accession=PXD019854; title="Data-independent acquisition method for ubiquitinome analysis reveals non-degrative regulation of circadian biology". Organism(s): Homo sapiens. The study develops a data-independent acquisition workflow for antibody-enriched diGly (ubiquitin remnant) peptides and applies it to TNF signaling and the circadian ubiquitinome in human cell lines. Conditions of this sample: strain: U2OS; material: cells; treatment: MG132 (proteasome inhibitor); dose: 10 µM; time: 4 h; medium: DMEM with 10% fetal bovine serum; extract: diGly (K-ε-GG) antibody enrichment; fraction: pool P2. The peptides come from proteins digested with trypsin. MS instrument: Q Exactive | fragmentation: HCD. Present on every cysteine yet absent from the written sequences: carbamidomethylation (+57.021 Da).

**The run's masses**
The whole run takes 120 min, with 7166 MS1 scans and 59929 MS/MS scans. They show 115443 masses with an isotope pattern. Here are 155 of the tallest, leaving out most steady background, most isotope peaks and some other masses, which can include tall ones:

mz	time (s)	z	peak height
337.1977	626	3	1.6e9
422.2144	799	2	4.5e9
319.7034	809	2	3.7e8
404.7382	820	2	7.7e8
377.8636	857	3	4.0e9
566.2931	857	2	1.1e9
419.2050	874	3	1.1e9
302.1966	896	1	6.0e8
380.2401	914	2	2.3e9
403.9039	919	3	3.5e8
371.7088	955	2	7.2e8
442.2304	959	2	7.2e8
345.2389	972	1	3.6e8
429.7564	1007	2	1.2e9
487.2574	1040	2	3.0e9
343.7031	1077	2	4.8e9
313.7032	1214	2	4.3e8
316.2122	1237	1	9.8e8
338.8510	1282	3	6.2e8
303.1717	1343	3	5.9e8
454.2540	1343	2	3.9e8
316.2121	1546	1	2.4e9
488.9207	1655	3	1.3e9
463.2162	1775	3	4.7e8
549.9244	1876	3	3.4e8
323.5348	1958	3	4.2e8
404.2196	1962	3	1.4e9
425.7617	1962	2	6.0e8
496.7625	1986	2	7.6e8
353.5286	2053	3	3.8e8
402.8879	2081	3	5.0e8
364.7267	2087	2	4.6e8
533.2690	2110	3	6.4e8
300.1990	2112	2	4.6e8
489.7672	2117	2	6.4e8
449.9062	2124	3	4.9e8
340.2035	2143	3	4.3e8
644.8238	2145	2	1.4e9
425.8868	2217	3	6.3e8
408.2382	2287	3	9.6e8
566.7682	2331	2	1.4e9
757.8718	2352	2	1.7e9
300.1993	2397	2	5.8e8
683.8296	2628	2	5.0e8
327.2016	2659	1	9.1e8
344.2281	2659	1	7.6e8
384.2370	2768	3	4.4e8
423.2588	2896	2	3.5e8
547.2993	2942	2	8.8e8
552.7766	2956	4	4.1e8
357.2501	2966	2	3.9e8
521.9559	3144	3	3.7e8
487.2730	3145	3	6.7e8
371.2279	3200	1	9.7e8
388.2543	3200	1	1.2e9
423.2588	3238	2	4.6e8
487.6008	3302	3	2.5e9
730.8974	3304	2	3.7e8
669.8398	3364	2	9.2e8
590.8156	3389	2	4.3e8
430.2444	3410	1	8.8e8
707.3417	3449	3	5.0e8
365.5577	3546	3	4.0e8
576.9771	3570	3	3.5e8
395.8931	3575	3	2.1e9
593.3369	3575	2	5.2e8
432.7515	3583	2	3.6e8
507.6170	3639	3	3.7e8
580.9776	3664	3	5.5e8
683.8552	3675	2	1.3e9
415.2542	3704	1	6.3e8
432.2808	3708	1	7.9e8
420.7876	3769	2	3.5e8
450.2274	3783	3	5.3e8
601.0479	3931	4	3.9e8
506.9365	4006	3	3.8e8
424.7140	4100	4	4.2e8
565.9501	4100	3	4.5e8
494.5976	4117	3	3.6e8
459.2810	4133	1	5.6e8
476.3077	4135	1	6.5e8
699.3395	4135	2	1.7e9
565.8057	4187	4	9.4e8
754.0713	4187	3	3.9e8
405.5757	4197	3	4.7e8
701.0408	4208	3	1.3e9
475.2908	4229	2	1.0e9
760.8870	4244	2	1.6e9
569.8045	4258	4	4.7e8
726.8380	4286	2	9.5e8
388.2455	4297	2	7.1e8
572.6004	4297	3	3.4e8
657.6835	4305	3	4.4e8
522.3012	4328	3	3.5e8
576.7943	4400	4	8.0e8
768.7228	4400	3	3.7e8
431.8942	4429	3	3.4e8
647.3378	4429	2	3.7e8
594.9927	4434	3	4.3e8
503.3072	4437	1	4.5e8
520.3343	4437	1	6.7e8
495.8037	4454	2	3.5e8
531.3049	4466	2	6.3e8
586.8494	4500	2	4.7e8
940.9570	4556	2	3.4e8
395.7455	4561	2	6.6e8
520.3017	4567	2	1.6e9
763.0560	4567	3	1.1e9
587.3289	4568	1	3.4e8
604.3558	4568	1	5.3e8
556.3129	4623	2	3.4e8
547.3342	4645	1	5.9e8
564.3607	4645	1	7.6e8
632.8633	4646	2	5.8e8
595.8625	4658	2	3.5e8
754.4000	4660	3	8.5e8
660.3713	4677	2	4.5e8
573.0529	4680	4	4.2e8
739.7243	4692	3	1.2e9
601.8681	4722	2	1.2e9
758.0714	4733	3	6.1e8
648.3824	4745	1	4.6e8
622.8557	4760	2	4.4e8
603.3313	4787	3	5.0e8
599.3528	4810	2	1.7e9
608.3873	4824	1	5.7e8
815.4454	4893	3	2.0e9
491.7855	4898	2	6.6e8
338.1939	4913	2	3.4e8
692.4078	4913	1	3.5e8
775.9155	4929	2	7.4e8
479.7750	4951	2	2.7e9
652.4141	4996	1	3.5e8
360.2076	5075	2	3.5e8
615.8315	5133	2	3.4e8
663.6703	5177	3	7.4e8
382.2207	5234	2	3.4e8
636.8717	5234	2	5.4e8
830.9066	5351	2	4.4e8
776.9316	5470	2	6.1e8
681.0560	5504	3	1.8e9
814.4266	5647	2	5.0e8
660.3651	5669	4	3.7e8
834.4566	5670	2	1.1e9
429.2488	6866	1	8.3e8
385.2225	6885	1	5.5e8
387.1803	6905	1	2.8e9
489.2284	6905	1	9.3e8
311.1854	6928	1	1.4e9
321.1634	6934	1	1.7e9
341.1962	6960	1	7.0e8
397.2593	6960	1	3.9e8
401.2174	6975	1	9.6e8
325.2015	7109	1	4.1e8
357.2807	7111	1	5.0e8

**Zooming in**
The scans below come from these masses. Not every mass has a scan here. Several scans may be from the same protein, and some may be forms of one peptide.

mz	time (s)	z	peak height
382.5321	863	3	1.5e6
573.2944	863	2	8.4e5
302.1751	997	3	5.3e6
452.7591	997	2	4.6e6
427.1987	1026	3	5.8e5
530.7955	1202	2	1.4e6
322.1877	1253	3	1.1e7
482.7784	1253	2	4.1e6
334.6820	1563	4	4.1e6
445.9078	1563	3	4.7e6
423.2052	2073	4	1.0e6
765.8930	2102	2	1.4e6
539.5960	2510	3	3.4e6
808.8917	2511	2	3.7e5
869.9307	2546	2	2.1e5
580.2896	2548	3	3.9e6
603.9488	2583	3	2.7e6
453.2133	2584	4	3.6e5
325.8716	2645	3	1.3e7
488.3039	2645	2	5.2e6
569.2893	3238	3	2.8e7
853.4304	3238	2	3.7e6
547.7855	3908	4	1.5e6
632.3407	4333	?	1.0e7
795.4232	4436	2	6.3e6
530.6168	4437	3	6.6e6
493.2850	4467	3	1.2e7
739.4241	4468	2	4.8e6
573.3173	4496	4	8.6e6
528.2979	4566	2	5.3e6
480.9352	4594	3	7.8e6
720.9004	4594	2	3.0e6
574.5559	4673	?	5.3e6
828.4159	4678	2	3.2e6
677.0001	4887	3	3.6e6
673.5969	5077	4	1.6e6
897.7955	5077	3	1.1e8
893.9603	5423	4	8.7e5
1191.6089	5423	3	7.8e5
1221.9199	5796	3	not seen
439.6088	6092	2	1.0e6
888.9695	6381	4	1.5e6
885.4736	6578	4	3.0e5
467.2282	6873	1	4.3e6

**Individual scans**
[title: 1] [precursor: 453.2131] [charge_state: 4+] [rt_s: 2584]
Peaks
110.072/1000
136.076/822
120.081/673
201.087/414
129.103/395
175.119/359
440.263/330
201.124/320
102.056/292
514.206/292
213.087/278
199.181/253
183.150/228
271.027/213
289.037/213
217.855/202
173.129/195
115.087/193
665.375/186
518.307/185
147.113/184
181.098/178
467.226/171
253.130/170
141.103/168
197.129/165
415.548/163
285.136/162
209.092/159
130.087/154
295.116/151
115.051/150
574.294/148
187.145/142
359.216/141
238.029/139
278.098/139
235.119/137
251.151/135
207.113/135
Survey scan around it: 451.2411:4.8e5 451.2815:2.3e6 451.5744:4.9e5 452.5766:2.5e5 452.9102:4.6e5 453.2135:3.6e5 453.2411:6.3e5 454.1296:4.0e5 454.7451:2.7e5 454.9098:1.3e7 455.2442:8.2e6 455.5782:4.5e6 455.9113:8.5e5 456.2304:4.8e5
Rank 1: HFNDPNADAYFTK[+114.0429]R
Assignment confidence: probable, 90%
Peak assignments: 110.072: imm(H), 120.081: imm(F), 136.076: imm(Y), 175.119: y1, 285.136: b2, 514.206: b4, 518.307: y3, 665.375: y4

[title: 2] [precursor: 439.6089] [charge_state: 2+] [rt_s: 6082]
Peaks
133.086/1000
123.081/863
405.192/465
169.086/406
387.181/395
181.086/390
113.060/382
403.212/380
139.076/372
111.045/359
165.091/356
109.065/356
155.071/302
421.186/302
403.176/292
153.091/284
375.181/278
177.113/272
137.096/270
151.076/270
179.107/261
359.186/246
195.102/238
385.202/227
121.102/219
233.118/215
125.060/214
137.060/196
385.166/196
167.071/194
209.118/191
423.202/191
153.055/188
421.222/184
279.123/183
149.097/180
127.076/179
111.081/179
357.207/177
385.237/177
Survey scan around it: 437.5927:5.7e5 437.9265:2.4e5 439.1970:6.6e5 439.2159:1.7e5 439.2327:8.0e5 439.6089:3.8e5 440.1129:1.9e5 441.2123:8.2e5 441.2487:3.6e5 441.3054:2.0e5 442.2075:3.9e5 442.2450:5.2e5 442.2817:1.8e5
Rank 1: unidentified

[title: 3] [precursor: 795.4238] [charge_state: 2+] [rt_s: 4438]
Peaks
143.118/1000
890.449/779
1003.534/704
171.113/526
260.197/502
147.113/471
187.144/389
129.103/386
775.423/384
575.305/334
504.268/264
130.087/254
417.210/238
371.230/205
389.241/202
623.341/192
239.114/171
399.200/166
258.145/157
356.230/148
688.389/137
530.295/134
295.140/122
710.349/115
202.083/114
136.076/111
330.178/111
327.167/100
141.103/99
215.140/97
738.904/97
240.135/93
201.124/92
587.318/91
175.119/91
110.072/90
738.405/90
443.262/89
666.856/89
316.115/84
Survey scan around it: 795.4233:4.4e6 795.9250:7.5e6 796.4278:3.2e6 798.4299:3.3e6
Rank 1: GISSK[+114.0429]LDSLADELK
Assignment confidence: confident, 99%
Peak assignments: 129.103: y1-H2O, 130.087: y1-NH3, 143.118: a2, 147.113: y1, 171.113: b2, 201.124: int(IS), 240.135: b3-H2O, 258.145: b3, 260.197: y2, 316.115: int(ADE), 327.167: b4-H2O, 330.178: int(SK[+114.0429]), 356.230: int(K[+114.0429]L), 371.230: y3-H2O, 389.241: y3, 399.200: int(SSK[+114.0429]-H2O), 417.210: int(SSK[+114.0429]), 443.262: int(SK[+114.0429]L), 504.268: y4, 530.295: int(ISSK[+114.0429]), 575.305: y5, 587.318: b5, 623.341: y10++, 666.856: y11++, 688.389: y6, 775.423: y7, 890.449: y8, 1003.534: y9

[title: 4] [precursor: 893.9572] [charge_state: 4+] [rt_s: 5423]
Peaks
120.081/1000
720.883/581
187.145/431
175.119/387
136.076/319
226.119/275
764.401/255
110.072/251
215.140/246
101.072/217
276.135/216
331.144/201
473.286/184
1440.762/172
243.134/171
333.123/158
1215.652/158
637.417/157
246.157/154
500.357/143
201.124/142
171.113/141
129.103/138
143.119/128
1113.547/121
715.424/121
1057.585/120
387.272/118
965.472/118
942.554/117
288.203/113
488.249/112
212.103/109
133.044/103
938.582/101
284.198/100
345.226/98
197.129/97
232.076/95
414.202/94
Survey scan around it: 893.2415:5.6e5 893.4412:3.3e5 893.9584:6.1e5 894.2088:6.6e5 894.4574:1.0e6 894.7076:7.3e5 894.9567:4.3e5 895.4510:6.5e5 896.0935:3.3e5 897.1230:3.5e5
Rank 1: LEGNIQESLELFQTCAVLSPQSADNLK[+114.0429]QVAR
Assignment confidence: probable, 90%
Peak assignments: 101.072: imm(Q), 120.081: imm(F), 133.044: imm(C(cam)), 143.119: int(AV-CO), 171.113: int(AV), 175.119: y1, 201.124: int(SL), 215.140: a2, 226.119: int(PQ), 232.076: int(CA), 243.134: b2, 246.157: y2, 276.135: int(FQ), 284.198: int(AVL), 331.144: int(CAV), 333.123: int(TCA), 345.226: y3, 414.202: b4, 473.286: y4, 715.424: y5, 720.883: y12++, 764.401: y13++, 942.554: y7, 1057.585: y8, 1113.547: b10, 1215.652: y10, 1440.762: y12

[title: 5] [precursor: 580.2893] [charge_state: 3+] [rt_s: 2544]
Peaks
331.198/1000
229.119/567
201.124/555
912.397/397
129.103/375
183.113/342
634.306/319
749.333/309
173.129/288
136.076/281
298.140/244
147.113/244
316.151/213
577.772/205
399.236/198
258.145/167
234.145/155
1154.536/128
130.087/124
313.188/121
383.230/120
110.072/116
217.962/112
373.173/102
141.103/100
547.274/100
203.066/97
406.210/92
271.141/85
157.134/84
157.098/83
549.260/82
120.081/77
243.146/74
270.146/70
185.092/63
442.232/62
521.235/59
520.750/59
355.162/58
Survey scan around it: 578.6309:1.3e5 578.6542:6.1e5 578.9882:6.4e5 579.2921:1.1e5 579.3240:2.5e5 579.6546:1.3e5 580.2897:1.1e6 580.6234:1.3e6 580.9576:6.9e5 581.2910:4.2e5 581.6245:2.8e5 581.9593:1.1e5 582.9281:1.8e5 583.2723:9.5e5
Rank 1: LDSLGVK[+114.0429]YDSSEPSK
Assignment confidence: confident, 99%
Peak assignments: 129.103: y1-H2O, 130.087: y1-NH3, 136.076: imm(Y), 147.113: y1, 157.098: y3-H2O++, 185.092: int(PS), 201.124: a2, 203.066: int(DS), 229.119: b2, 234.145: y2, 258.145: int(SLG), 298.140: b3-H2O, 313.188: y3-H2O, 316.151: b3, 331.198: y3, 373.173: int(DSLG), 399.236: int(GVK[+114.0429]), 406.210: int(K[+114.0429]Y), 442.232: y4-H2O, 521.235: int(K[+114.0429]YD), 547.274: y5, 577.772: y9++, 634.306: y6, 749.333: y7, 912.397: y8, 1154.536: y9

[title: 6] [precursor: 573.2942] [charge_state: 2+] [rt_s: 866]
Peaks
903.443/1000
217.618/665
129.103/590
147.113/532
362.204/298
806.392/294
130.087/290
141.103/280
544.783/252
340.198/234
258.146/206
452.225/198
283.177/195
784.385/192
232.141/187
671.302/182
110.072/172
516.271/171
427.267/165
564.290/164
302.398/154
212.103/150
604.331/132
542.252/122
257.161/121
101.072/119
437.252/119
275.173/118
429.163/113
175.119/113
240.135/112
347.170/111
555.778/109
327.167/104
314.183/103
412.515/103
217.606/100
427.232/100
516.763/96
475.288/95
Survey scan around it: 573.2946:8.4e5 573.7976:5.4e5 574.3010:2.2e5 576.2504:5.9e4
Rank 1: K[+114.0429]PSDELSQK
Assignment confidence: confident, 99%
Peak assignments: 101.072: imm(Q), 129.103: y1-H2O, 130.087: y1-NH3, 147.113: y1, 257.161: y2-H2O, 258.146: y2-NH3, 275.173: y2, 340.198: b2, 362.204: y3, 427.232: b3, 429.163: int(PSDE), 452.225: y8++, 475.288: y4, 564.290: precursor-H2O++, 604.331: y5, 671.302: b5, 784.385: b6, 806.392: y7, 903.443: y8

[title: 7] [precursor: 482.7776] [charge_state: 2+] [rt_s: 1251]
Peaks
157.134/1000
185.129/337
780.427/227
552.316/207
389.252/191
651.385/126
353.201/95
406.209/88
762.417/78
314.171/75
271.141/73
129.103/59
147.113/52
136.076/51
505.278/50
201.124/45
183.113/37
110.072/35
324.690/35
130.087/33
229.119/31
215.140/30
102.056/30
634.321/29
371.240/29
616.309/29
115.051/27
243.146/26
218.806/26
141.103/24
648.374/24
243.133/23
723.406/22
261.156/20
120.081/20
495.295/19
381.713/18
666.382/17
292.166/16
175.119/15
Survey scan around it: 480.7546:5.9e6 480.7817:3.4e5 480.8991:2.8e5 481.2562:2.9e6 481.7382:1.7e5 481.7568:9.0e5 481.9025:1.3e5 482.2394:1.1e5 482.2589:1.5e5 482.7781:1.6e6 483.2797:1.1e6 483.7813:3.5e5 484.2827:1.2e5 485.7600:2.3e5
Rank 1: AIEVYK[+114.0429]K
Assignment confidence: probable, 90%
Peak assignments: 102.056: imm(E), 129.103: y1-H2O, 130.087: y1-NH3, 136.076: imm(Y), 147.113: y1, 157.134: a2, 185.129: b2, 201.124: int(EV-CO), 215.140: int(IE-CO), 229.119: int(EV), 243.133: int(IE), 314.171: b3, 371.240: y2-H2O, 381.713: y5-H2O++, 389.252: y2, 406.209: int(YK[+114.0429]), 505.278: int(VYK[+114.0429]), 552.316: y3, 634.321: int(EVYK[+114.0429]), 651.385: y4, 762.417: y5-H2O, 780.427: y5

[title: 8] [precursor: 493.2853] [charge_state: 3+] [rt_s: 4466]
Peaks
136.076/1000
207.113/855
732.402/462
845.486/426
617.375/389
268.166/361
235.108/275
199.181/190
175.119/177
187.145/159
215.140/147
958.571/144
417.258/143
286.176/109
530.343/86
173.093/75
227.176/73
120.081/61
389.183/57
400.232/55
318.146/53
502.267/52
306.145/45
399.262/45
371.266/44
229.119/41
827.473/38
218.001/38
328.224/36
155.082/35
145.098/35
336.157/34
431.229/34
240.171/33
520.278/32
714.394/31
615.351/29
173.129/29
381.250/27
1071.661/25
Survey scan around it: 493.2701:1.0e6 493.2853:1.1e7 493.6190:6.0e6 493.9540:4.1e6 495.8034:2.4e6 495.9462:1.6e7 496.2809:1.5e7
Rank 1: AYATLILDSIK[+114.0429]R
Assignment confidence: confident, 99%
Peak assignments: 136.076: imm(Y), 145.098: int(AT-CO), 155.082: int(AT-H2O), 173.093: int(AT), 175.119: y1, 187.145: int(TL-CO), 199.181: int(LI-CO), 207.113: a2, 215.140: int(TL), 227.176: int(LI), 229.119: int(LD), 235.108: b2, 268.166: int(ATL-H2O), 286.176: int(ATL), 306.145: b3, 318.146: int(YAT-H2O), 328.224: int(TLI), 336.157: int(YAT), 389.183: b4-H2O, 399.262: int(ATLI), 400.232: y2-NH3, 417.258: y2, 502.267: b5-H2O, 520.278: b5, 530.343: y3, 615.351: b6-H2O, 617.375: y4, 714.394: y5-H2O, 732.402: y5, 827.473: y6-H2O, 845.486: y6, 958.571: y7, 1071.661: y8

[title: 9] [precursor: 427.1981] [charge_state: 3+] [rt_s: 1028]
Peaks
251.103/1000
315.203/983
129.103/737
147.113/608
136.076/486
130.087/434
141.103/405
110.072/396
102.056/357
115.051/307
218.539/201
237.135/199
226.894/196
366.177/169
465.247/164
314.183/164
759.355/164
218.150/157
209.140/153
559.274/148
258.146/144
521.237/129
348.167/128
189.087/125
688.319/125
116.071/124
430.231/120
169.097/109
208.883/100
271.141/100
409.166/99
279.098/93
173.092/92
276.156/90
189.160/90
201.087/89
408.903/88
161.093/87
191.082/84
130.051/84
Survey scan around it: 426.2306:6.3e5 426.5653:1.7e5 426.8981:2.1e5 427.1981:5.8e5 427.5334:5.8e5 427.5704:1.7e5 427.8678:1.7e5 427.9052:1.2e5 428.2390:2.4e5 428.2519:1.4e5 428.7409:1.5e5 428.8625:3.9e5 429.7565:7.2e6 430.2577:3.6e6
Rank 1: DYK[+114.0429]AEEDPAK
Assignment confidence: confident, 99%
Peak assignments: 102.056: imm(E), 129.103: y1-H2O, 130.087: y1-NH3, 136.076: imm(Y), 141.103: int(PA-CO), 147.113: y1, 169.097: int(PA), 173.092: int(AE-CO), 201.087: int(AE), 218.150: y2, 251.103: a2, 279.098: b2, 314.183: int(K[+114.0429]A), 315.203: y3, 430.231: y4, 521.237: b3, 559.274: y5, 688.319: y6, 759.355: y7

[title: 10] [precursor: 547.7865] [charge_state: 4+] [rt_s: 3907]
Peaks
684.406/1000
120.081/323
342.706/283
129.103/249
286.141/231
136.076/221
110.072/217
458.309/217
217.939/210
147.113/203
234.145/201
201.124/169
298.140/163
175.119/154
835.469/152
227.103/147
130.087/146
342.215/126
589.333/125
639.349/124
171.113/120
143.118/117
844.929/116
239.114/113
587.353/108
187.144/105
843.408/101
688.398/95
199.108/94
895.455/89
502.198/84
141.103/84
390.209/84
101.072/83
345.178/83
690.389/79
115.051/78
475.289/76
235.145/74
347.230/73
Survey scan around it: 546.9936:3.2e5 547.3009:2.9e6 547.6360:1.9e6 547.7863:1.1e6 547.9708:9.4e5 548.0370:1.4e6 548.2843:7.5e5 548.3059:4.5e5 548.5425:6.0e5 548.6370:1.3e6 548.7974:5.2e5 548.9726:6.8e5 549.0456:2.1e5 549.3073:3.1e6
Rank 1: IGDLTSK[+114.0429]NCHLFVNLQSK
Assignment confidence: confident, 99%
Peak assignments: 101.072: imm(Q), 110.072: imm(H), 120.081: imm(F), 129.103: y1-H2O, 130.087: y1-NH3, 143.118: a2, 147.113: y1, 171.113: b2, 234.145: y2, 286.141: b3, 345.178: y3-NH3, 475.289: y4, 589.333: y5, 688.398: y6, 835.469: y7, 844.929: y13++, 895.455: y14++

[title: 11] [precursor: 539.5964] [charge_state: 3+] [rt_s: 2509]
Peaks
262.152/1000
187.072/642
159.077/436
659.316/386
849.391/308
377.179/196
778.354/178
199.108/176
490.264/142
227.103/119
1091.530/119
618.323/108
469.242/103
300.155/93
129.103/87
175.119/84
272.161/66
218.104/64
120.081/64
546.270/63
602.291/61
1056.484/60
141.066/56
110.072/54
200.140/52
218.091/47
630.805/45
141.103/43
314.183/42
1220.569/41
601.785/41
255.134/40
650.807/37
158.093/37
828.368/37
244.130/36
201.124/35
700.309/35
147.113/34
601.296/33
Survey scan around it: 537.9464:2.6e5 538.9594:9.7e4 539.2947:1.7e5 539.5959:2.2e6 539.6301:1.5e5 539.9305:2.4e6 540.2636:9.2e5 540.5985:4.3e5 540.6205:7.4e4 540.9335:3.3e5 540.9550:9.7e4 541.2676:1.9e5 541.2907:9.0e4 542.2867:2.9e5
Rank 1: DALPEK[+114.0429]ACQLDSR
Assignment confidence: confident, 99%
Peak assignments: 158.093: y1-NH3, 159.077: a2, 175.119: y1, 187.072: b2, 199.108: int(PE-CO), 227.103: int(PE), 262.152: y2, 272.161: a3, 300.155: b3, 314.183: int(K[+114.0429]A), 377.179: y3, 469.242: int(PEK[+114.0429]), 490.264: y4, 546.270: y8++, 601.296: y5-NH3, 601.785: y9-H2O++, 618.323: y5, 650.807: y10-NH3++, 659.316: y10++, 700.309: int(PEK[+114.0429]AC), 778.354: y6, 828.368: int(PEK[+114.0429]ACQ), 849.391: y7, 1091.530: y8, 1220.569: y9

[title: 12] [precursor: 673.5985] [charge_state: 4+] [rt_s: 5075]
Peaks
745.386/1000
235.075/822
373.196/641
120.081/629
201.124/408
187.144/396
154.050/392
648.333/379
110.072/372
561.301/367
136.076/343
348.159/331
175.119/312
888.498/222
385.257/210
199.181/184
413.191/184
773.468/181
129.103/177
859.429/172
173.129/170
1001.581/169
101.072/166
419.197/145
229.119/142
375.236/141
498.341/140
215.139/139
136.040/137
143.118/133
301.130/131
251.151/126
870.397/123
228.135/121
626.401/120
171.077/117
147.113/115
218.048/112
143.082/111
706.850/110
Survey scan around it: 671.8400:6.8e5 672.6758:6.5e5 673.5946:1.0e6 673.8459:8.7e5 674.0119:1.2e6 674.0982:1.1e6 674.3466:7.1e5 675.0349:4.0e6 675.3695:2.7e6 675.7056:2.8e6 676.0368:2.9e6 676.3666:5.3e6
Rank 1: SM[+15.9949]IASTAITVHYLDLSLNPSGEVTR
Assignment confidence: probable, 90%
Peak assignments: 110.072: imm(H), 136.076: imm(Y), 171.077: b2-CH4SO, 173.129: int(TV-CO), 175.119: y1, 187.144: int(IT-CO), 201.124: int(TV), 215.139: int(IT), 228.135: int(LN), 229.119: int(LD), 235.075: b2, 301.130: int(HY), 348.159: b3, 373.196: y7++, 375.236: y3, 419.197: b4, 561.301: y5, 648.333: y6, 745.386: y7, 859.429: y8

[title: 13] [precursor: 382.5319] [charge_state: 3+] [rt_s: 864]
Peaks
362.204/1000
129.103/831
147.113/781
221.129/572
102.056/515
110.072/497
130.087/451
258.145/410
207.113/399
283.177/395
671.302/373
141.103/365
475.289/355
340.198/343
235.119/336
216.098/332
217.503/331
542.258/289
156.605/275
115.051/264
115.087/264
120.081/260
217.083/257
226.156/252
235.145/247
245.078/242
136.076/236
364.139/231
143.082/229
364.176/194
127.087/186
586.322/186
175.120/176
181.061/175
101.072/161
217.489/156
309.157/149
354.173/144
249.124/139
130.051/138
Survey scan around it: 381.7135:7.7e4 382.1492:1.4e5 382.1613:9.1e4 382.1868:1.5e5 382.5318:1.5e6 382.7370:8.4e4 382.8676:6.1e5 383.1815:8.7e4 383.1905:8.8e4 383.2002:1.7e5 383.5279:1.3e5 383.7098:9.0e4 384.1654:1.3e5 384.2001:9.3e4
Same neutral mass as scan 6, at another charge and at about the same time. The peaks in common include scan 6's b2, b5, y1, y3 and y4.
Rank 1: K[+114.0429]PSDELSQK
Assignment confidence: confident, 99%
Peak assignments: 101.072: imm(Q), 102.056: imm(E), 129.103: y1-H2O, 130.087: y1-NH3, 147.113: y1, 258.145: y2-NH3, 340.198: b2, 362.204: y3, 475.289: y4, 542.258: b4, 586.322: y5-H2O, 671.302: b5

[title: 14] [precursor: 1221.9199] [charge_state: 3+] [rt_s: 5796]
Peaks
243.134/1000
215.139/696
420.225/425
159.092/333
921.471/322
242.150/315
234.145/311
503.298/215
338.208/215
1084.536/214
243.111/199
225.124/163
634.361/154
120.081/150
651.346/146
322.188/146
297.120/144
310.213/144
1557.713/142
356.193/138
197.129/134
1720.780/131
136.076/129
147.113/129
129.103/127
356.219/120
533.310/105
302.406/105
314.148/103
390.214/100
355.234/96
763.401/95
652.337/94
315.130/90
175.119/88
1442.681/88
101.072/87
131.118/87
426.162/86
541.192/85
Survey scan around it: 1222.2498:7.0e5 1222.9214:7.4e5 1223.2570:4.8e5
Rank 1: ELIQNAEDAGATEVK[+114.0429]FLYDETQYGTETLWSK
Assignment confidence: probable, 90%
Peak assignments: 101.072: imm(Q), 120.081: imm(F), 129.103: y1-H2O, 136.076: imm(Y), 147.113: y1, 159.092: imm(W), 215.139: a2, 225.124: b2-H2O, 234.145: y2, 242.150: int(IQ), 243.111: int(QN), 243.134: b2, 297.120: int(NAE-H2O), 314.148: int(QNA), 315.130: int(NAE), 338.208: b3-H2O, 355.234: int(LIQ), 356.193: int(IQN), 356.219: b3, 390.214: int(K[+114.0429]F), 420.225: y3, 503.298: int(K[+114.0429]FL), 533.310: y4, 634.361: y5, 651.346: b6-H2O, 652.337: b6-NH3, 763.401: y6, 921.471: y8, 1084.536: y9, 1442.681: y12, 1557.713: y13, 1720.780: y14

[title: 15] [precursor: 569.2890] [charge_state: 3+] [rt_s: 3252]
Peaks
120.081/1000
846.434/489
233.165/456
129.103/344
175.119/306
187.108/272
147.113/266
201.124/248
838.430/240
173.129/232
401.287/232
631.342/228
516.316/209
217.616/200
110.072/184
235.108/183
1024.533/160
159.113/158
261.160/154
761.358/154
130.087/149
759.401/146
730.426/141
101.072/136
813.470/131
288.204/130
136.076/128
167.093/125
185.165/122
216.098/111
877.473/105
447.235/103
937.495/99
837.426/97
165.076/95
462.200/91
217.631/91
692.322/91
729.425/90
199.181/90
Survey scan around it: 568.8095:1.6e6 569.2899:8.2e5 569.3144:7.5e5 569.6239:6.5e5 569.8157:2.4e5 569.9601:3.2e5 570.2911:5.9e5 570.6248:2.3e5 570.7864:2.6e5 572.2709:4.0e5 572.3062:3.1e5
Rank 1: GK[+114.0429]FAQDVSQDDLIR
Assignment confidence: confident, 99%
Peak assignments: 101.072: imm(Q), 120.081: imm(F), 175.119: y1, 288.204: y2, 401.287: y3, 447.235: b3, 462.200: int(FAQD), 516.316: y4, 631.342: y5, 759.401: y6, 761.358: b6, 846.434: y7

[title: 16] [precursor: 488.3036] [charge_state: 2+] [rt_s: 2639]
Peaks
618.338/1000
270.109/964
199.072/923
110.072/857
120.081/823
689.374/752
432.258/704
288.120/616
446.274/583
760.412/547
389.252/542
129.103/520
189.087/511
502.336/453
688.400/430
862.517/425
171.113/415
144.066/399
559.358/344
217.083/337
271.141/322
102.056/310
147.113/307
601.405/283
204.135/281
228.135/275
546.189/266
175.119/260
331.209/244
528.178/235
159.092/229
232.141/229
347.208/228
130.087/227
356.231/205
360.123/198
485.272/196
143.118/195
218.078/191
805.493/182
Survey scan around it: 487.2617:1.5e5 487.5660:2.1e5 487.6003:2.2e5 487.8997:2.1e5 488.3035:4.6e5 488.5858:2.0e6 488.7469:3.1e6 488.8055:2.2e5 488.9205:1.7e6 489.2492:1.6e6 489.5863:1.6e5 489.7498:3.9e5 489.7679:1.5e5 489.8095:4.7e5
Rank 1: LGGFVLK[+114.0429]K
Assignment confidence: confident, 99%
Peak assignments: 120.081: imm(F), 129.103: y1-H2O, 130.087: y1-NH3, 143.118: a2, 147.113: y1, 171.113: b2, 228.135: b3, 389.252: y2, 502.336: y3, 601.405: y4, 805.493: y6, 862.517: y7
Probable co-eluting peptide: DTAAWTVGR, 2+, precursor 488.75. Ions: 175.119: y1, 217.083: b2, 232.141: y2, 288.120: b3, 331.209: y3, 432.258: y4, 618.338: y5, 689.374: y6, 760.412: y7

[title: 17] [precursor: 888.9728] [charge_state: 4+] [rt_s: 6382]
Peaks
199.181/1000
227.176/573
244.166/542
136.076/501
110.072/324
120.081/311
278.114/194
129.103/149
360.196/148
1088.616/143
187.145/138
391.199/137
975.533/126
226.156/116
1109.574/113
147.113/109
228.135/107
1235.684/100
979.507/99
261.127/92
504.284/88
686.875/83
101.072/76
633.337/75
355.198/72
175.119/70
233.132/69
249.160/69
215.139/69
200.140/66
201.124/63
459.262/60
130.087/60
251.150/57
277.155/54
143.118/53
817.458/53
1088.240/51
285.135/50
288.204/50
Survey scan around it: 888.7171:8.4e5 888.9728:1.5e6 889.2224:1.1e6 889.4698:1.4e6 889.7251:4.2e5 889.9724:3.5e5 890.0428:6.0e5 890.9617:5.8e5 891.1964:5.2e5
Rank 1: ILYNLGLVHLTM[+15.9949]QQYASAFHFLSAAINFQPK as its M+1 isotope
Assignment confidence: probable, 85%
Alternative assignments: anything else (unlikely, 15%)
Peak assignments: 101.072: imm(Q), 110.072: imm(H), 120.081: imm(F), 129.103: y1-H2O, 130.087: y1-NH3, 136.076: imm(Y), 147.113: y1, 187.145: int(LT-CO), 199.181: a2, 200.140: int(NL-CO), 201.124: int(LS), 215.139: int(LT), 226.156: y2-H2O, 227.176: b2, 228.135: int(NL), 244.166: y2, 249.160: int(LY-CO), 251.150: int(HL), 277.155: int(LY), 278.114: int(YN), 285.135: int(FH), 355.198: y3-NH3, 391.199: int(LYN), 504.284: b4, 633.337: y5, 686.875: y12++, 817.458: y7, 975.533: y9, 1088.616: y10, 1235.684: y11

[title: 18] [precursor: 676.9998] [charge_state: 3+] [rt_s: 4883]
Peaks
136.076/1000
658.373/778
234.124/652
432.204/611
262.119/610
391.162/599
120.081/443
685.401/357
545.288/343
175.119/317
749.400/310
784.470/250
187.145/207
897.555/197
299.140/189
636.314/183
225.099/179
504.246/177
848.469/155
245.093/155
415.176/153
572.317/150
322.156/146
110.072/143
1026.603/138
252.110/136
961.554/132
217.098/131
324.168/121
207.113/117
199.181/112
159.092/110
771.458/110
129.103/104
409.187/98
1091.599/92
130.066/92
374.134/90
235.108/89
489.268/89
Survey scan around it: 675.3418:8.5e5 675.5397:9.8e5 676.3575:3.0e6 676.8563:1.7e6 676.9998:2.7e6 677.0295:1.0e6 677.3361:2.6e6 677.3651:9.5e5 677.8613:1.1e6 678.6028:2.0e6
Rank 1: WYTVNSAYGDTIIIPCR
Assignment confidence: probable, 90%
Peak assignments: 136.076: imm(Y), 159.092: imm(W), 175.119: y1, 322.156: a2, 415.176: y3-NH3, 432.204: y3, 545.288: y4, 658.373: y5, 771.458: y6

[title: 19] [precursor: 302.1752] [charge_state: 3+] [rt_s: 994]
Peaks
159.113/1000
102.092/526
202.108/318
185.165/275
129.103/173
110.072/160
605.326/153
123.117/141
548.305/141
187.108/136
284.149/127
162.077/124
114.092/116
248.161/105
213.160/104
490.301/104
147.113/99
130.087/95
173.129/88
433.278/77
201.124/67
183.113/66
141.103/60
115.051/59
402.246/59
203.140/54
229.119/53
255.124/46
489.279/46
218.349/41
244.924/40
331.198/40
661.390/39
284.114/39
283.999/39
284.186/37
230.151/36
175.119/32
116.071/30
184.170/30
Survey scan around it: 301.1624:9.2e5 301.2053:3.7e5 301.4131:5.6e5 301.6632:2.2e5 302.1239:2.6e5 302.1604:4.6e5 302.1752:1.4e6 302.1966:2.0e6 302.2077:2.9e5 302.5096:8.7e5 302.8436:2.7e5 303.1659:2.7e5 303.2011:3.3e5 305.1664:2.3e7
Rank 1: IDKDKTGK
Assignment confidence: probable, 90%
Peak assignments: 129.103: y1-H2O, 130.087: y1-NH3, 147.113: y1, 187.108: y2-NH3, 201.124: a2, 229.119: b2, 433.278: y4, 548.305: y5

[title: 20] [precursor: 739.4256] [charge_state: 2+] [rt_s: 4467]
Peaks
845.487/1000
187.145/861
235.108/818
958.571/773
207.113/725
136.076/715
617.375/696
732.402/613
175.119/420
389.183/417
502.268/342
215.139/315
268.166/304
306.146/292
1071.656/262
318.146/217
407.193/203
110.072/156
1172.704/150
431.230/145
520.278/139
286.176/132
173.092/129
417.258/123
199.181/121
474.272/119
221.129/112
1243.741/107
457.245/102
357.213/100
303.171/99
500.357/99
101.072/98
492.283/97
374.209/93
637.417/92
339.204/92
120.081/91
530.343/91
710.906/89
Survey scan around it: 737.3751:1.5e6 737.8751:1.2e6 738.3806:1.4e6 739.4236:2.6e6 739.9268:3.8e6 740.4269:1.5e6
Same neutral mass as scan 8, at another charge and at about the same time. Recurring here: that scan's y1, y2, y3, y4, y5, y6, y7 and y8.
Rank 1: AYATLILDSIK[+114.0429]R
Assignment confidence: confident, 99%
Peak assignments: 136.076: imm(Y), 173.092: int(AT), 175.119: y1, 187.145: int(TL-CO), 207.113: a2, 215.139: int(TL), 235.108: b2, 268.166: int(ATL-H2O), 286.176: int(ATL), 306.146: b3, 389.183: b4-H2O, 407.193: b4, 417.258: y2, 492.283: a5, 502.268: b5-H2O, 520.278: b5, 530.343: y3, 617.375: y4, 732.402: y5, 845.487: y6, 958.571: y7, 1071.656: y8, 1172.704: y9, 1243.741: y10

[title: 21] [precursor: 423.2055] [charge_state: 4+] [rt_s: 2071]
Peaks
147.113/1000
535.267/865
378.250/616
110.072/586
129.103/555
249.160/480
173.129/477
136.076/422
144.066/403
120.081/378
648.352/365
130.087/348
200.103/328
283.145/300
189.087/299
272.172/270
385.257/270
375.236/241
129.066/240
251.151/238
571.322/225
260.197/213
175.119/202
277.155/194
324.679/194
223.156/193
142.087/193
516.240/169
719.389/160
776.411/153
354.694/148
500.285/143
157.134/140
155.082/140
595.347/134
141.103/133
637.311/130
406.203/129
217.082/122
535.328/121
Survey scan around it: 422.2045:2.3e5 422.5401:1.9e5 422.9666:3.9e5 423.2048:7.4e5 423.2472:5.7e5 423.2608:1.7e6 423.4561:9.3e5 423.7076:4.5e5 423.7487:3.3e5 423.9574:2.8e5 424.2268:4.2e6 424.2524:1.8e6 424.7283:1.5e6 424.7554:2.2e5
Rank 1: DTTVK[+114.0429]YCHADIPR
Assignment confidence: confident, 99%
Peak assignments: 110.072: imm(H), 136.076: imm(Y), 175.119: y1, 189.087: a2, 217.082: b2, 272.172: y2, 354.694: y6++, 385.257: y3, 500.285: y4, 516.240: y8++, 571.322: y5, 637.311: y9++

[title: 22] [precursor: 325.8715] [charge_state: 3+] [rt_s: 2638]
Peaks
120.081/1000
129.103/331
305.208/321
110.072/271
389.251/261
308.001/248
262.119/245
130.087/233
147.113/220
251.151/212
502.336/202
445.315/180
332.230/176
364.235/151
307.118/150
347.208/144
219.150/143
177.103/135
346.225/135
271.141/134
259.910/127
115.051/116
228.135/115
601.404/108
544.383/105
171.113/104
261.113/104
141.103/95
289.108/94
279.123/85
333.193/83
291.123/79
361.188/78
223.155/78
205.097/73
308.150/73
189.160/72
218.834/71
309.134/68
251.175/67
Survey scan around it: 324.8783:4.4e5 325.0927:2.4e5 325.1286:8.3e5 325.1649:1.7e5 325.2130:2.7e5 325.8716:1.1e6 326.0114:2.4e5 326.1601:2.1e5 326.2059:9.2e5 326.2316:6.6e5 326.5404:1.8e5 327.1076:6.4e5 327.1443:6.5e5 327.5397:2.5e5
Same neutral mass as scan 16, in a different charge state and at about the same time. Shared peaks include that scan's b2, b3, y1, y2, y3 and y4.
Rank 1: LGGFVLK[+114.0429]K
Assignment confidence: confident, 99%
Peak assignments: 120.081: imm(F), 129.103: y1-H2O, 130.087: y1-NH3, 147.113: y1, 171.113: b2, 228.135: b3, 262.119: int(GGF), 361.188: int(GGFV), 389.251: y2, 502.336: y3, 601.404: y4

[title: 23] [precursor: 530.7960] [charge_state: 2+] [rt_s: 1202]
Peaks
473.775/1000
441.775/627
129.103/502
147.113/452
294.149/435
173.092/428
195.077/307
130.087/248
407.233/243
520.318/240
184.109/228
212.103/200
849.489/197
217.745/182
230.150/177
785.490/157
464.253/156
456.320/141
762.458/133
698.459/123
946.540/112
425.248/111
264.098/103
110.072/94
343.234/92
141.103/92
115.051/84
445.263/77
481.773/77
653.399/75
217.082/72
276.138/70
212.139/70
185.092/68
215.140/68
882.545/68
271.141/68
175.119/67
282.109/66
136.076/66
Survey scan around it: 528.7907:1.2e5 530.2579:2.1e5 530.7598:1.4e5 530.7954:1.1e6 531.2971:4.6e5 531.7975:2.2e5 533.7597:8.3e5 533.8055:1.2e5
Rank 1: NPSK[+114.0429]LIM[+15.9949]K
Assignment confidence: confident, 99%
Peak assignments: 129.103: y1-H2O, 130.087: y1-NH3, 147.113: y1, 184.109: a2, 185.092: int(PS), 195.077: b2-NH3, 212.103: b2, 230.150: y2-CH4SO, 271.141: b4++, 276.138: y2-H2O, 282.109: b3-NH3, 294.149: y2, 343.234: y3-CH4SO, 407.233: y3, 425.248: y6++, 441.775: y7-CH4SO++, 456.320: y4-CH4SO, 473.775: y7++, 520.318: y4, 653.399: int(PSK[+114.0429]LI), 698.459: y5-CH4SO, 762.458: y5, 785.490: y6-CH4SO, 849.489: y6, 882.545: y7-CH4SO, 946.540: y7

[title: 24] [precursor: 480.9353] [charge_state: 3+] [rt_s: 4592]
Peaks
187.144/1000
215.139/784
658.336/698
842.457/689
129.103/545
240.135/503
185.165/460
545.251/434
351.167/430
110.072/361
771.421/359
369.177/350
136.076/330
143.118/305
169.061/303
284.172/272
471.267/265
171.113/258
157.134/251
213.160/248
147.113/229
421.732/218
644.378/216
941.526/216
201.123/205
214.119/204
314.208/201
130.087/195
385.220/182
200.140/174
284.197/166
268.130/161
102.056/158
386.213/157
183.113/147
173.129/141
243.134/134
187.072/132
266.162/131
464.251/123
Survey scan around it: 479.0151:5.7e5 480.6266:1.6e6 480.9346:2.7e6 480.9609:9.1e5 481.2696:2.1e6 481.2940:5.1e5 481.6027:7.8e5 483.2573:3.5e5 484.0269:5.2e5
Rank 1: EGVTLVAILCTHK
Assignment confidence: confident, 99%
Peak assignments: 102.056: a1, 110.072: imm(H), 129.103: y1-H2O, 130.087: y1-NH3, 143.118: int(VA-CO), 147.113: y1, 169.061: b2-H2O, 171.113: int(VA), 173.129: int(VT-CO), 183.113: int(VT-H2O), 185.165: int(LV-CO), 187.072: b2, 187.144: int(TL-CO), 201.123: int(VT), 213.160: int(LV), 215.139: int(TL), 266.162: y2-H2O, 268.130: b3-H2O, 284.172: y2, 284.197: int(LVA), 314.208: int(VTL), 369.177: b4-H2O, 385.220: y3, 386.213: y6++, 421.732: y7++, 471.267: y8++, 545.251: y4, 658.336: y5, 771.421: y6, 842.457: y7, 941.526: y8

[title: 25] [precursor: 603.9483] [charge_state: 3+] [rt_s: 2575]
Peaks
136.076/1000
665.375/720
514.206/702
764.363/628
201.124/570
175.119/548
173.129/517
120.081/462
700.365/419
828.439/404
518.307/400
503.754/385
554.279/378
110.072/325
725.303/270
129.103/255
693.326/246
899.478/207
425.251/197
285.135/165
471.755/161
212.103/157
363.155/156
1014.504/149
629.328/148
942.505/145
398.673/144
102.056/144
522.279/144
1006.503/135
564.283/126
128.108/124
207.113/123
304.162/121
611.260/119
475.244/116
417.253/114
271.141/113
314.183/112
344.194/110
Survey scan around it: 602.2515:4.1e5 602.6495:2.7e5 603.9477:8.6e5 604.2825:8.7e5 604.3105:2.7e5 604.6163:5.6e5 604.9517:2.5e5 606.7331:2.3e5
The same neutral mass as scan 1, at another charge and at about the same time. The peaks in common include scan 1's b2, b4, y1, y3 and y4.
Rank 1: HFNDPNADAYFTK[+114.0429]R
Assignment confidence: confident, 99%
Peak assignments: 110.072: imm(H), 120.081: imm(F), 136.076: imm(Y), 175.119: y1, 212.103: int(PN), 285.135: b2, 344.194: int(TK[+114.0429]), 363.155: b6++, 398.673: b7++, 514.206: b4, 518.307: y3, 611.260: b5, 665.375: y4, 725.303: b6, 828.439: y5, 899.478: y6, 1014.504: y7

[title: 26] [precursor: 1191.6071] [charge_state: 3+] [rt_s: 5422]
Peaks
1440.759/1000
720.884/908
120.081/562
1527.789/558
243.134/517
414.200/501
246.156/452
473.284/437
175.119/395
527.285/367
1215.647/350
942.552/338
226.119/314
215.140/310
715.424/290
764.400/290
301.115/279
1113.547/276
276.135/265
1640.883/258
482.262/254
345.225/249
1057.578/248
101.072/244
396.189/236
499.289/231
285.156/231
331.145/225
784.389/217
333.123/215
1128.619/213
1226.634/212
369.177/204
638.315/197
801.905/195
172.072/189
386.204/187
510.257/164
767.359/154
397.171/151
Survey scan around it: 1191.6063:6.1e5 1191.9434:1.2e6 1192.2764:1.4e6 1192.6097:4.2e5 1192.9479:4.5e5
The same neutral mass as scan 4, at another charge and at about the same time. Recurring here: that scan's y4, y5, y7, y8, y10, y12, y12++ and y13++.
Rank 1: LEGNIQESLELFQTCAVLSPQSADNLK[+114.0429]QVAR
Assignment confidence: confident, 99%
Peak assignments: 101.072: imm(Q), 120.081: imm(F), 172.072: int(GN), 175.119: y1, 215.140: a2, 226.119: int(PQ), 243.134: b2, 246.156: y2, 276.135: int(FQ), 285.156: int(GNI), 301.115: int(EGN), 331.145: int(CAV), 333.123: int(TCA), 345.225: y3, 386.204: a4, 396.189: b4-H2O, 397.171: b4-NH3, 414.200: b4, 473.284: y4, 499.289: a5, 510.257: b5-NH3, 527.285: b5, 638.315: b6-NH3, 715.424: y5, 720.884: y12++, 764.400: y13++, 767.359: b7-NH3, 784.389: b7, 942.552: y7, 1057.578: y8, 1113.547: b10, 1128.619: y9, 1215.647: y10, 1226.634: b11, 1440.759: y12, 1527.789: y13, 1640.883: y14

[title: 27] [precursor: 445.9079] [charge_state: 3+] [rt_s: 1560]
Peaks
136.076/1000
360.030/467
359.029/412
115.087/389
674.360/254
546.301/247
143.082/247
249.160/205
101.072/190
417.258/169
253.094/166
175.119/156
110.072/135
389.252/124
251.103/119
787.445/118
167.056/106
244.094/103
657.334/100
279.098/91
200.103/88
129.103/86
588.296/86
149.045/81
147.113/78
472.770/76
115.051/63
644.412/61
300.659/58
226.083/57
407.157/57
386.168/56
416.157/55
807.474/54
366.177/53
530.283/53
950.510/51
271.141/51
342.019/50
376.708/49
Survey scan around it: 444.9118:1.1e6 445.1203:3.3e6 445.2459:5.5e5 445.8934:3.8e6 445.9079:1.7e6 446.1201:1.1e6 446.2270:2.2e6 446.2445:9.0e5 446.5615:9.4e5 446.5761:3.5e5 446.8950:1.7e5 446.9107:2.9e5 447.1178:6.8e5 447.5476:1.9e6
Rank 1: YIDHYAAIK[+114.0429]K
Assignment confidence: confident, 99%
Peak assignments: 110.072: imm(H), 129.103: y1-H2O, 136.076: imm(Y), 147.113: y1, 249.160: a2, 366.177: int(IDH), 389.252: y2, 416.157: int(DHY), 472.770: y7++, 530.283: y8++, 644.412: y5, 807.474: y6

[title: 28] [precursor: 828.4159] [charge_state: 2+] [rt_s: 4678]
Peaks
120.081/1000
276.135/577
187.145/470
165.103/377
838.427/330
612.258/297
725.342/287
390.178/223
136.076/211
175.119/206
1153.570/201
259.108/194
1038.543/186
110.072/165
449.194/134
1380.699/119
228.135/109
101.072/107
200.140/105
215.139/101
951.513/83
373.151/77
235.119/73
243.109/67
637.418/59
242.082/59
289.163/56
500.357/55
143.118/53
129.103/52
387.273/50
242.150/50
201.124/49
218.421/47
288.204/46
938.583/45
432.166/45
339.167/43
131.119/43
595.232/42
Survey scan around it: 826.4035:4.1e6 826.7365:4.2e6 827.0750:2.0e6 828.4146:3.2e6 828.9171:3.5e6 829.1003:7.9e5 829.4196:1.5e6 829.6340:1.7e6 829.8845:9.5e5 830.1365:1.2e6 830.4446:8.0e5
Rank 1: FQNLDSIIIYCNR
Assignment confidence: confident, 99%
Peak assignments: 101.072: imm(Q), 120.081: imm(F), 136.076: imm(Y), 175.119: y1, 200.140: int(NL-CO), 201.124: int(SI), 228.135: int(NL), 243.109: int(QN), 259.108: b2-NH3, 276.135: b2, 289.163: y2, 373.151: b3-NH3, 390.178: b3, 432.166: y3-NH3, 449.194: y3, 595.232: y4-NH3, 612.258: y4, 725.342: y5, 838.427: y6, 951.513: y7, 1038.543: y8, 1153.570: y9, 1380.699: y11

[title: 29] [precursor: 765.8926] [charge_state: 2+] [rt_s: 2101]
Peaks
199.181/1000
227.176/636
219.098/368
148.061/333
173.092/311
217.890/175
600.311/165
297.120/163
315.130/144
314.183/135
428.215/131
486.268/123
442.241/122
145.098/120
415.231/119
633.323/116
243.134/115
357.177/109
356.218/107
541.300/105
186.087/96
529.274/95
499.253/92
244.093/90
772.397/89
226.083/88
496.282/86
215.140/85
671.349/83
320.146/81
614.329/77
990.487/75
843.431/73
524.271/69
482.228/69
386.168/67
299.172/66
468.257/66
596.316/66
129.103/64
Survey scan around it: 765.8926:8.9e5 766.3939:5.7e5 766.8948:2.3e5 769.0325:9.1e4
Rank 1: ILENAASAQK[+114.0429]ATAE
Assignment confidence: confident, 99%
Peak assignments: 145.098: int(AT-CO), 148.061: y1, 173.092: int(AT), 186.087: int(NA), 199.181: a2, 215.140: int(LE-CO), 219.098: y2, 226.083: int(EN-H2O), 227.176: b2, 243.134: int(LE), 244.093: int(EN), 297.120: int(ENA-H2O), 314.183: int(K[+114.0429]A), 315.130: int(ENA), 320.146: y3, 356.218: b3, 357.177: int(LEN), 386.168: int(ENAA), 415.231: int(K[+114.0429]AT), 428.215: int(LENA), 442.241: int(AQK[+114.0429]), 486.268: int(K[+114.0429]ATA), 524.271: b5-NH3, 529.274: int(SAQK[+114.0429]), 541.300: b5, 633.323: y5, 990.487: y9

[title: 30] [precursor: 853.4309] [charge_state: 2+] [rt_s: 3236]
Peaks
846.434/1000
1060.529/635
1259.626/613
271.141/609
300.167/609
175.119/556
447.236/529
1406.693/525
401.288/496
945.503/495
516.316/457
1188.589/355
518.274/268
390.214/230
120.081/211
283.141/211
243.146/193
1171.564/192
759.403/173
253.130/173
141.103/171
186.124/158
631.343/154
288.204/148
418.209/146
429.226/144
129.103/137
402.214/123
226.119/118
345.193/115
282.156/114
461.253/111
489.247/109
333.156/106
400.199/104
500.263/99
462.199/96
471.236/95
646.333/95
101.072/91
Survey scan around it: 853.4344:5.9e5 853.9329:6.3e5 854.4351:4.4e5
The same neutral mass as scan 15, at another charge and at about the same time. Recurring here: that scan's b3, y1, y2, y3, y4, y5, y6 and y7.
Rank 1: GK[+114.0429]FAQDVSQDDLIR
Assignment confidence: confident, 99%
Peak assignments: 101.072: imm(Q), 120.081: imm(F), 175.119: y1, 282.156: b2-H2O, 283.141: b2-NH3, 288.204: y2, 300.167: b2, 390.214: int(K[+114.0429]F), 401.288: y3, 429.226: b3-H2O, 447.236: b3, 461.253: int(K[+114.0429]FA), 462.199: int(FAQD), 500.263: b4-H2O, 516.316: y4, 518.274: b4, 631.343: y5, 646.333: b5, 759.403: y6, 846.434: y7, 945.503: y8, 1060.529: y9, 1171.564: y10-NH3, 1188.589: y10, 1259.626: y11, 1406.693: y12

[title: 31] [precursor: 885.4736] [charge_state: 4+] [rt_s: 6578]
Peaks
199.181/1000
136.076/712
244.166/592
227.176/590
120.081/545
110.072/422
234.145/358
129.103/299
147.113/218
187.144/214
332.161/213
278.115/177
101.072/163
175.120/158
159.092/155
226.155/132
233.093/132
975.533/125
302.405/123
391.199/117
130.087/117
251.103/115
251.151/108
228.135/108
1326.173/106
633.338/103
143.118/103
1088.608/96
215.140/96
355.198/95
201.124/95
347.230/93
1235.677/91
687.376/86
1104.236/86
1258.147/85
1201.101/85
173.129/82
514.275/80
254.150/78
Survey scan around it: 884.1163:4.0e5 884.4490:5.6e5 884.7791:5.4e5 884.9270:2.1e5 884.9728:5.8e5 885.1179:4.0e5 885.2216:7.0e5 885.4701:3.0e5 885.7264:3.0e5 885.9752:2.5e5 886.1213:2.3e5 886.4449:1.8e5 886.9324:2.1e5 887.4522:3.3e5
Rank 1: ILYNLGLVHLTMQQYASAFHFLSAAINFQPK as its M+3 isotope
Assignment confidence: possible, 55%
Alternative assignments: anything else (possible, 45%)
Peak assignments: 101.072: imm(Q), 110.072: imm(H), 120.081: imm(F), 129.103: y1-H2O, 130.087: y1-NH3, 136.076: imm(Y), 147.113: y1, 173.129: int(LS-CO), 187.144: int(LT-CO), 199.181: a2, 201.124: int(LS), 215.140: int(LT), 226.155: y2-H2O, 227.176: b2, 228.135: int(NL), 244.166: y2, 251.151: int(HL), 278.115: int(YN), 355.198: y3-NH3, 391.199: int(LYN), 633.338: y5, 975.533: y9, 1088.608: y10, 1235.677: y11

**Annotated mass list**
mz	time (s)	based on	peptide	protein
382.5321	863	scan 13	K[+114.0429]PSDELSQK	SACS
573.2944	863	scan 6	K[+114.0429]PSDELSQK	SACS
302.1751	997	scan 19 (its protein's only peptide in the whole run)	IDKDKTGK	SYK (rests on one peptide)
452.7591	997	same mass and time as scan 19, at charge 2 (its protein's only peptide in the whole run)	IDKDKTGK	SYK (rests on one peptide)
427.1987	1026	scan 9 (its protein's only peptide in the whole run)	DYK[+114.0429]AEEDPAK	PITPNA (rests on one peptide)
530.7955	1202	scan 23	NPSK[+114.0429]LIM[+15.9949]K	SACS
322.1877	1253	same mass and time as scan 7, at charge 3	AIEVYK[+114.0429]K	BBS4 (or a close relative)
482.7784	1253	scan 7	AIEVYK[+114.0429]K	BBS4 (or a close relative)
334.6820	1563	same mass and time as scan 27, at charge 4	YIDHYAAIK[+114.0429]K	FBXO3
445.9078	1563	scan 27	YIDHYAAIK[+114.0429]K	FBXO3
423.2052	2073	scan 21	DTTVK[+114.0429]YCHADIPR	SACS
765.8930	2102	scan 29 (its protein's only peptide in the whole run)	ILENAASAQK[+114.0429]ATAE	ORC6 (rests on one peptide)
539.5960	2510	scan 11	DALPEK[+114.0429]ACQLDSR	FBXO3
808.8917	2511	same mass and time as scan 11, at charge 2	DALPEK[+114.0429]ACQLDSR	FBXO3
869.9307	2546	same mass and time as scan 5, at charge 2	LDSLGVK[+114.0429]YDSSEPSK	SACS
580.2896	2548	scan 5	LDSLGVK[+114.0429]YDSSEPSK	SACS
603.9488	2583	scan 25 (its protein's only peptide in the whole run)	HFNDPNADAYFTK[+114.0429]R	PAN3 (rests on one peptide)
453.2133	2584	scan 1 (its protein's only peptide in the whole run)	HFNDPNADAYFTK[+114.0429]R	PAN3 (rests on one peptide)
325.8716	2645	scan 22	LGGFVLK[+114.0429]K	SACS
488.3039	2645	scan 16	LGGFVLK[+114.0429]K	SACS
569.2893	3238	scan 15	GK[+114.0429]FAQDVSQDDLIR	SNF8
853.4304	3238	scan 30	GK[+114.0429]FAQDVSQDDLIR	SNF8
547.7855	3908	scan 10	IGDLTSK[+114.0429]NCHLFVNLQSK	SACS
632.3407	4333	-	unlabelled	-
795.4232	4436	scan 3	GISSK[+114.0429]LDSLADELK	SACS
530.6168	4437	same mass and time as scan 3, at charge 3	GISSK[+114.0429]LDSLADELK	SACS
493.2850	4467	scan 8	AYATLILDSIK[+114.0429]R	SACS
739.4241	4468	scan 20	AYATLILDSIK[+114.0429]R	SACS
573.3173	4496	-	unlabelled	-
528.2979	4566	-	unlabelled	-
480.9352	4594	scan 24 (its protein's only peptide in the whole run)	EGVTLVAILCTHK	PNKD (rests on one peptide)
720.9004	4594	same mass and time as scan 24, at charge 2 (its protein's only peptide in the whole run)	EGVTLVAILCTHK	PNKD (rests on one peptide)
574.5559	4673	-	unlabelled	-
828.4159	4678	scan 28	FQNLDSIIIYCNR	RECQL4
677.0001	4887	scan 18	WYTVNSAYGDTIIIPCR	ALCAM
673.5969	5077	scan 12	SM[+15.9949]IASTAITVHYLDLSLNPSGEVTR	ALCAM
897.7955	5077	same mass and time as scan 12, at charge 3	SM[+15.9949]IASTAITVHYLDLSLNPSGEVTR	ALCAM
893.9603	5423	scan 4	LEGNIQESLELFQTCAVLSPQSADNLK[+114.0429]QVAR	BBS4
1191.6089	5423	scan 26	LEGNIQESLELFQTCAVLSPQSADNLK[+114.0429]QVAR	BBS4
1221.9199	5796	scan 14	ELIQNAEDAGATEVK[+114.0429]FLYDETQYGTETLWSK	SACS
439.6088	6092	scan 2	unlabelled	-
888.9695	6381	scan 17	ILYNLGLVHLTM[+15.9949]QQYASAFHFLSAAINFQPK as its M+1 isotope	BBS4
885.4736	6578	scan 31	ILYNLGLVHLTMQQYASAFHFLSAAINFQPK as its M+3 isotope (uncertain)	BBS4, if the peptide is right
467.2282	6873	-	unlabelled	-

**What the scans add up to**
- Scans 3, 5, 6, 8, 10, 13, 14, 16, 20, 21, 22 and 23: 9 peptides of Sacsin (SACS, Q9NZJ4). These scans cover residues 64-81, 116-146, 402-415, 504-515, 847-854, 1386-1393, 1803-1811, 2478-2490 and 4136-4150 of its 4579 residues.
- Scans 4, 7, 17 and 26: 3 peptides of BBSome complex member BBS4 (BBS4, Q96RK4). These scans cover residues 79-109, 187-193 and 306-336 of its 519 residues. 1 of the peptides could also come from a close relative. Scan 31 may belong here too.
- Scans 11 and 27: 2 peptides of F-box only protein 3 (FBXO3, Q9UK99). These scans cover residues 89-98 and 317-329 of its 471 residues.
- Scans 12 and 18: 2 peptides of CD166 antigen (ALCAM, Q13740). These scans cover residues 28-44 and 320-344 of its 583 residues.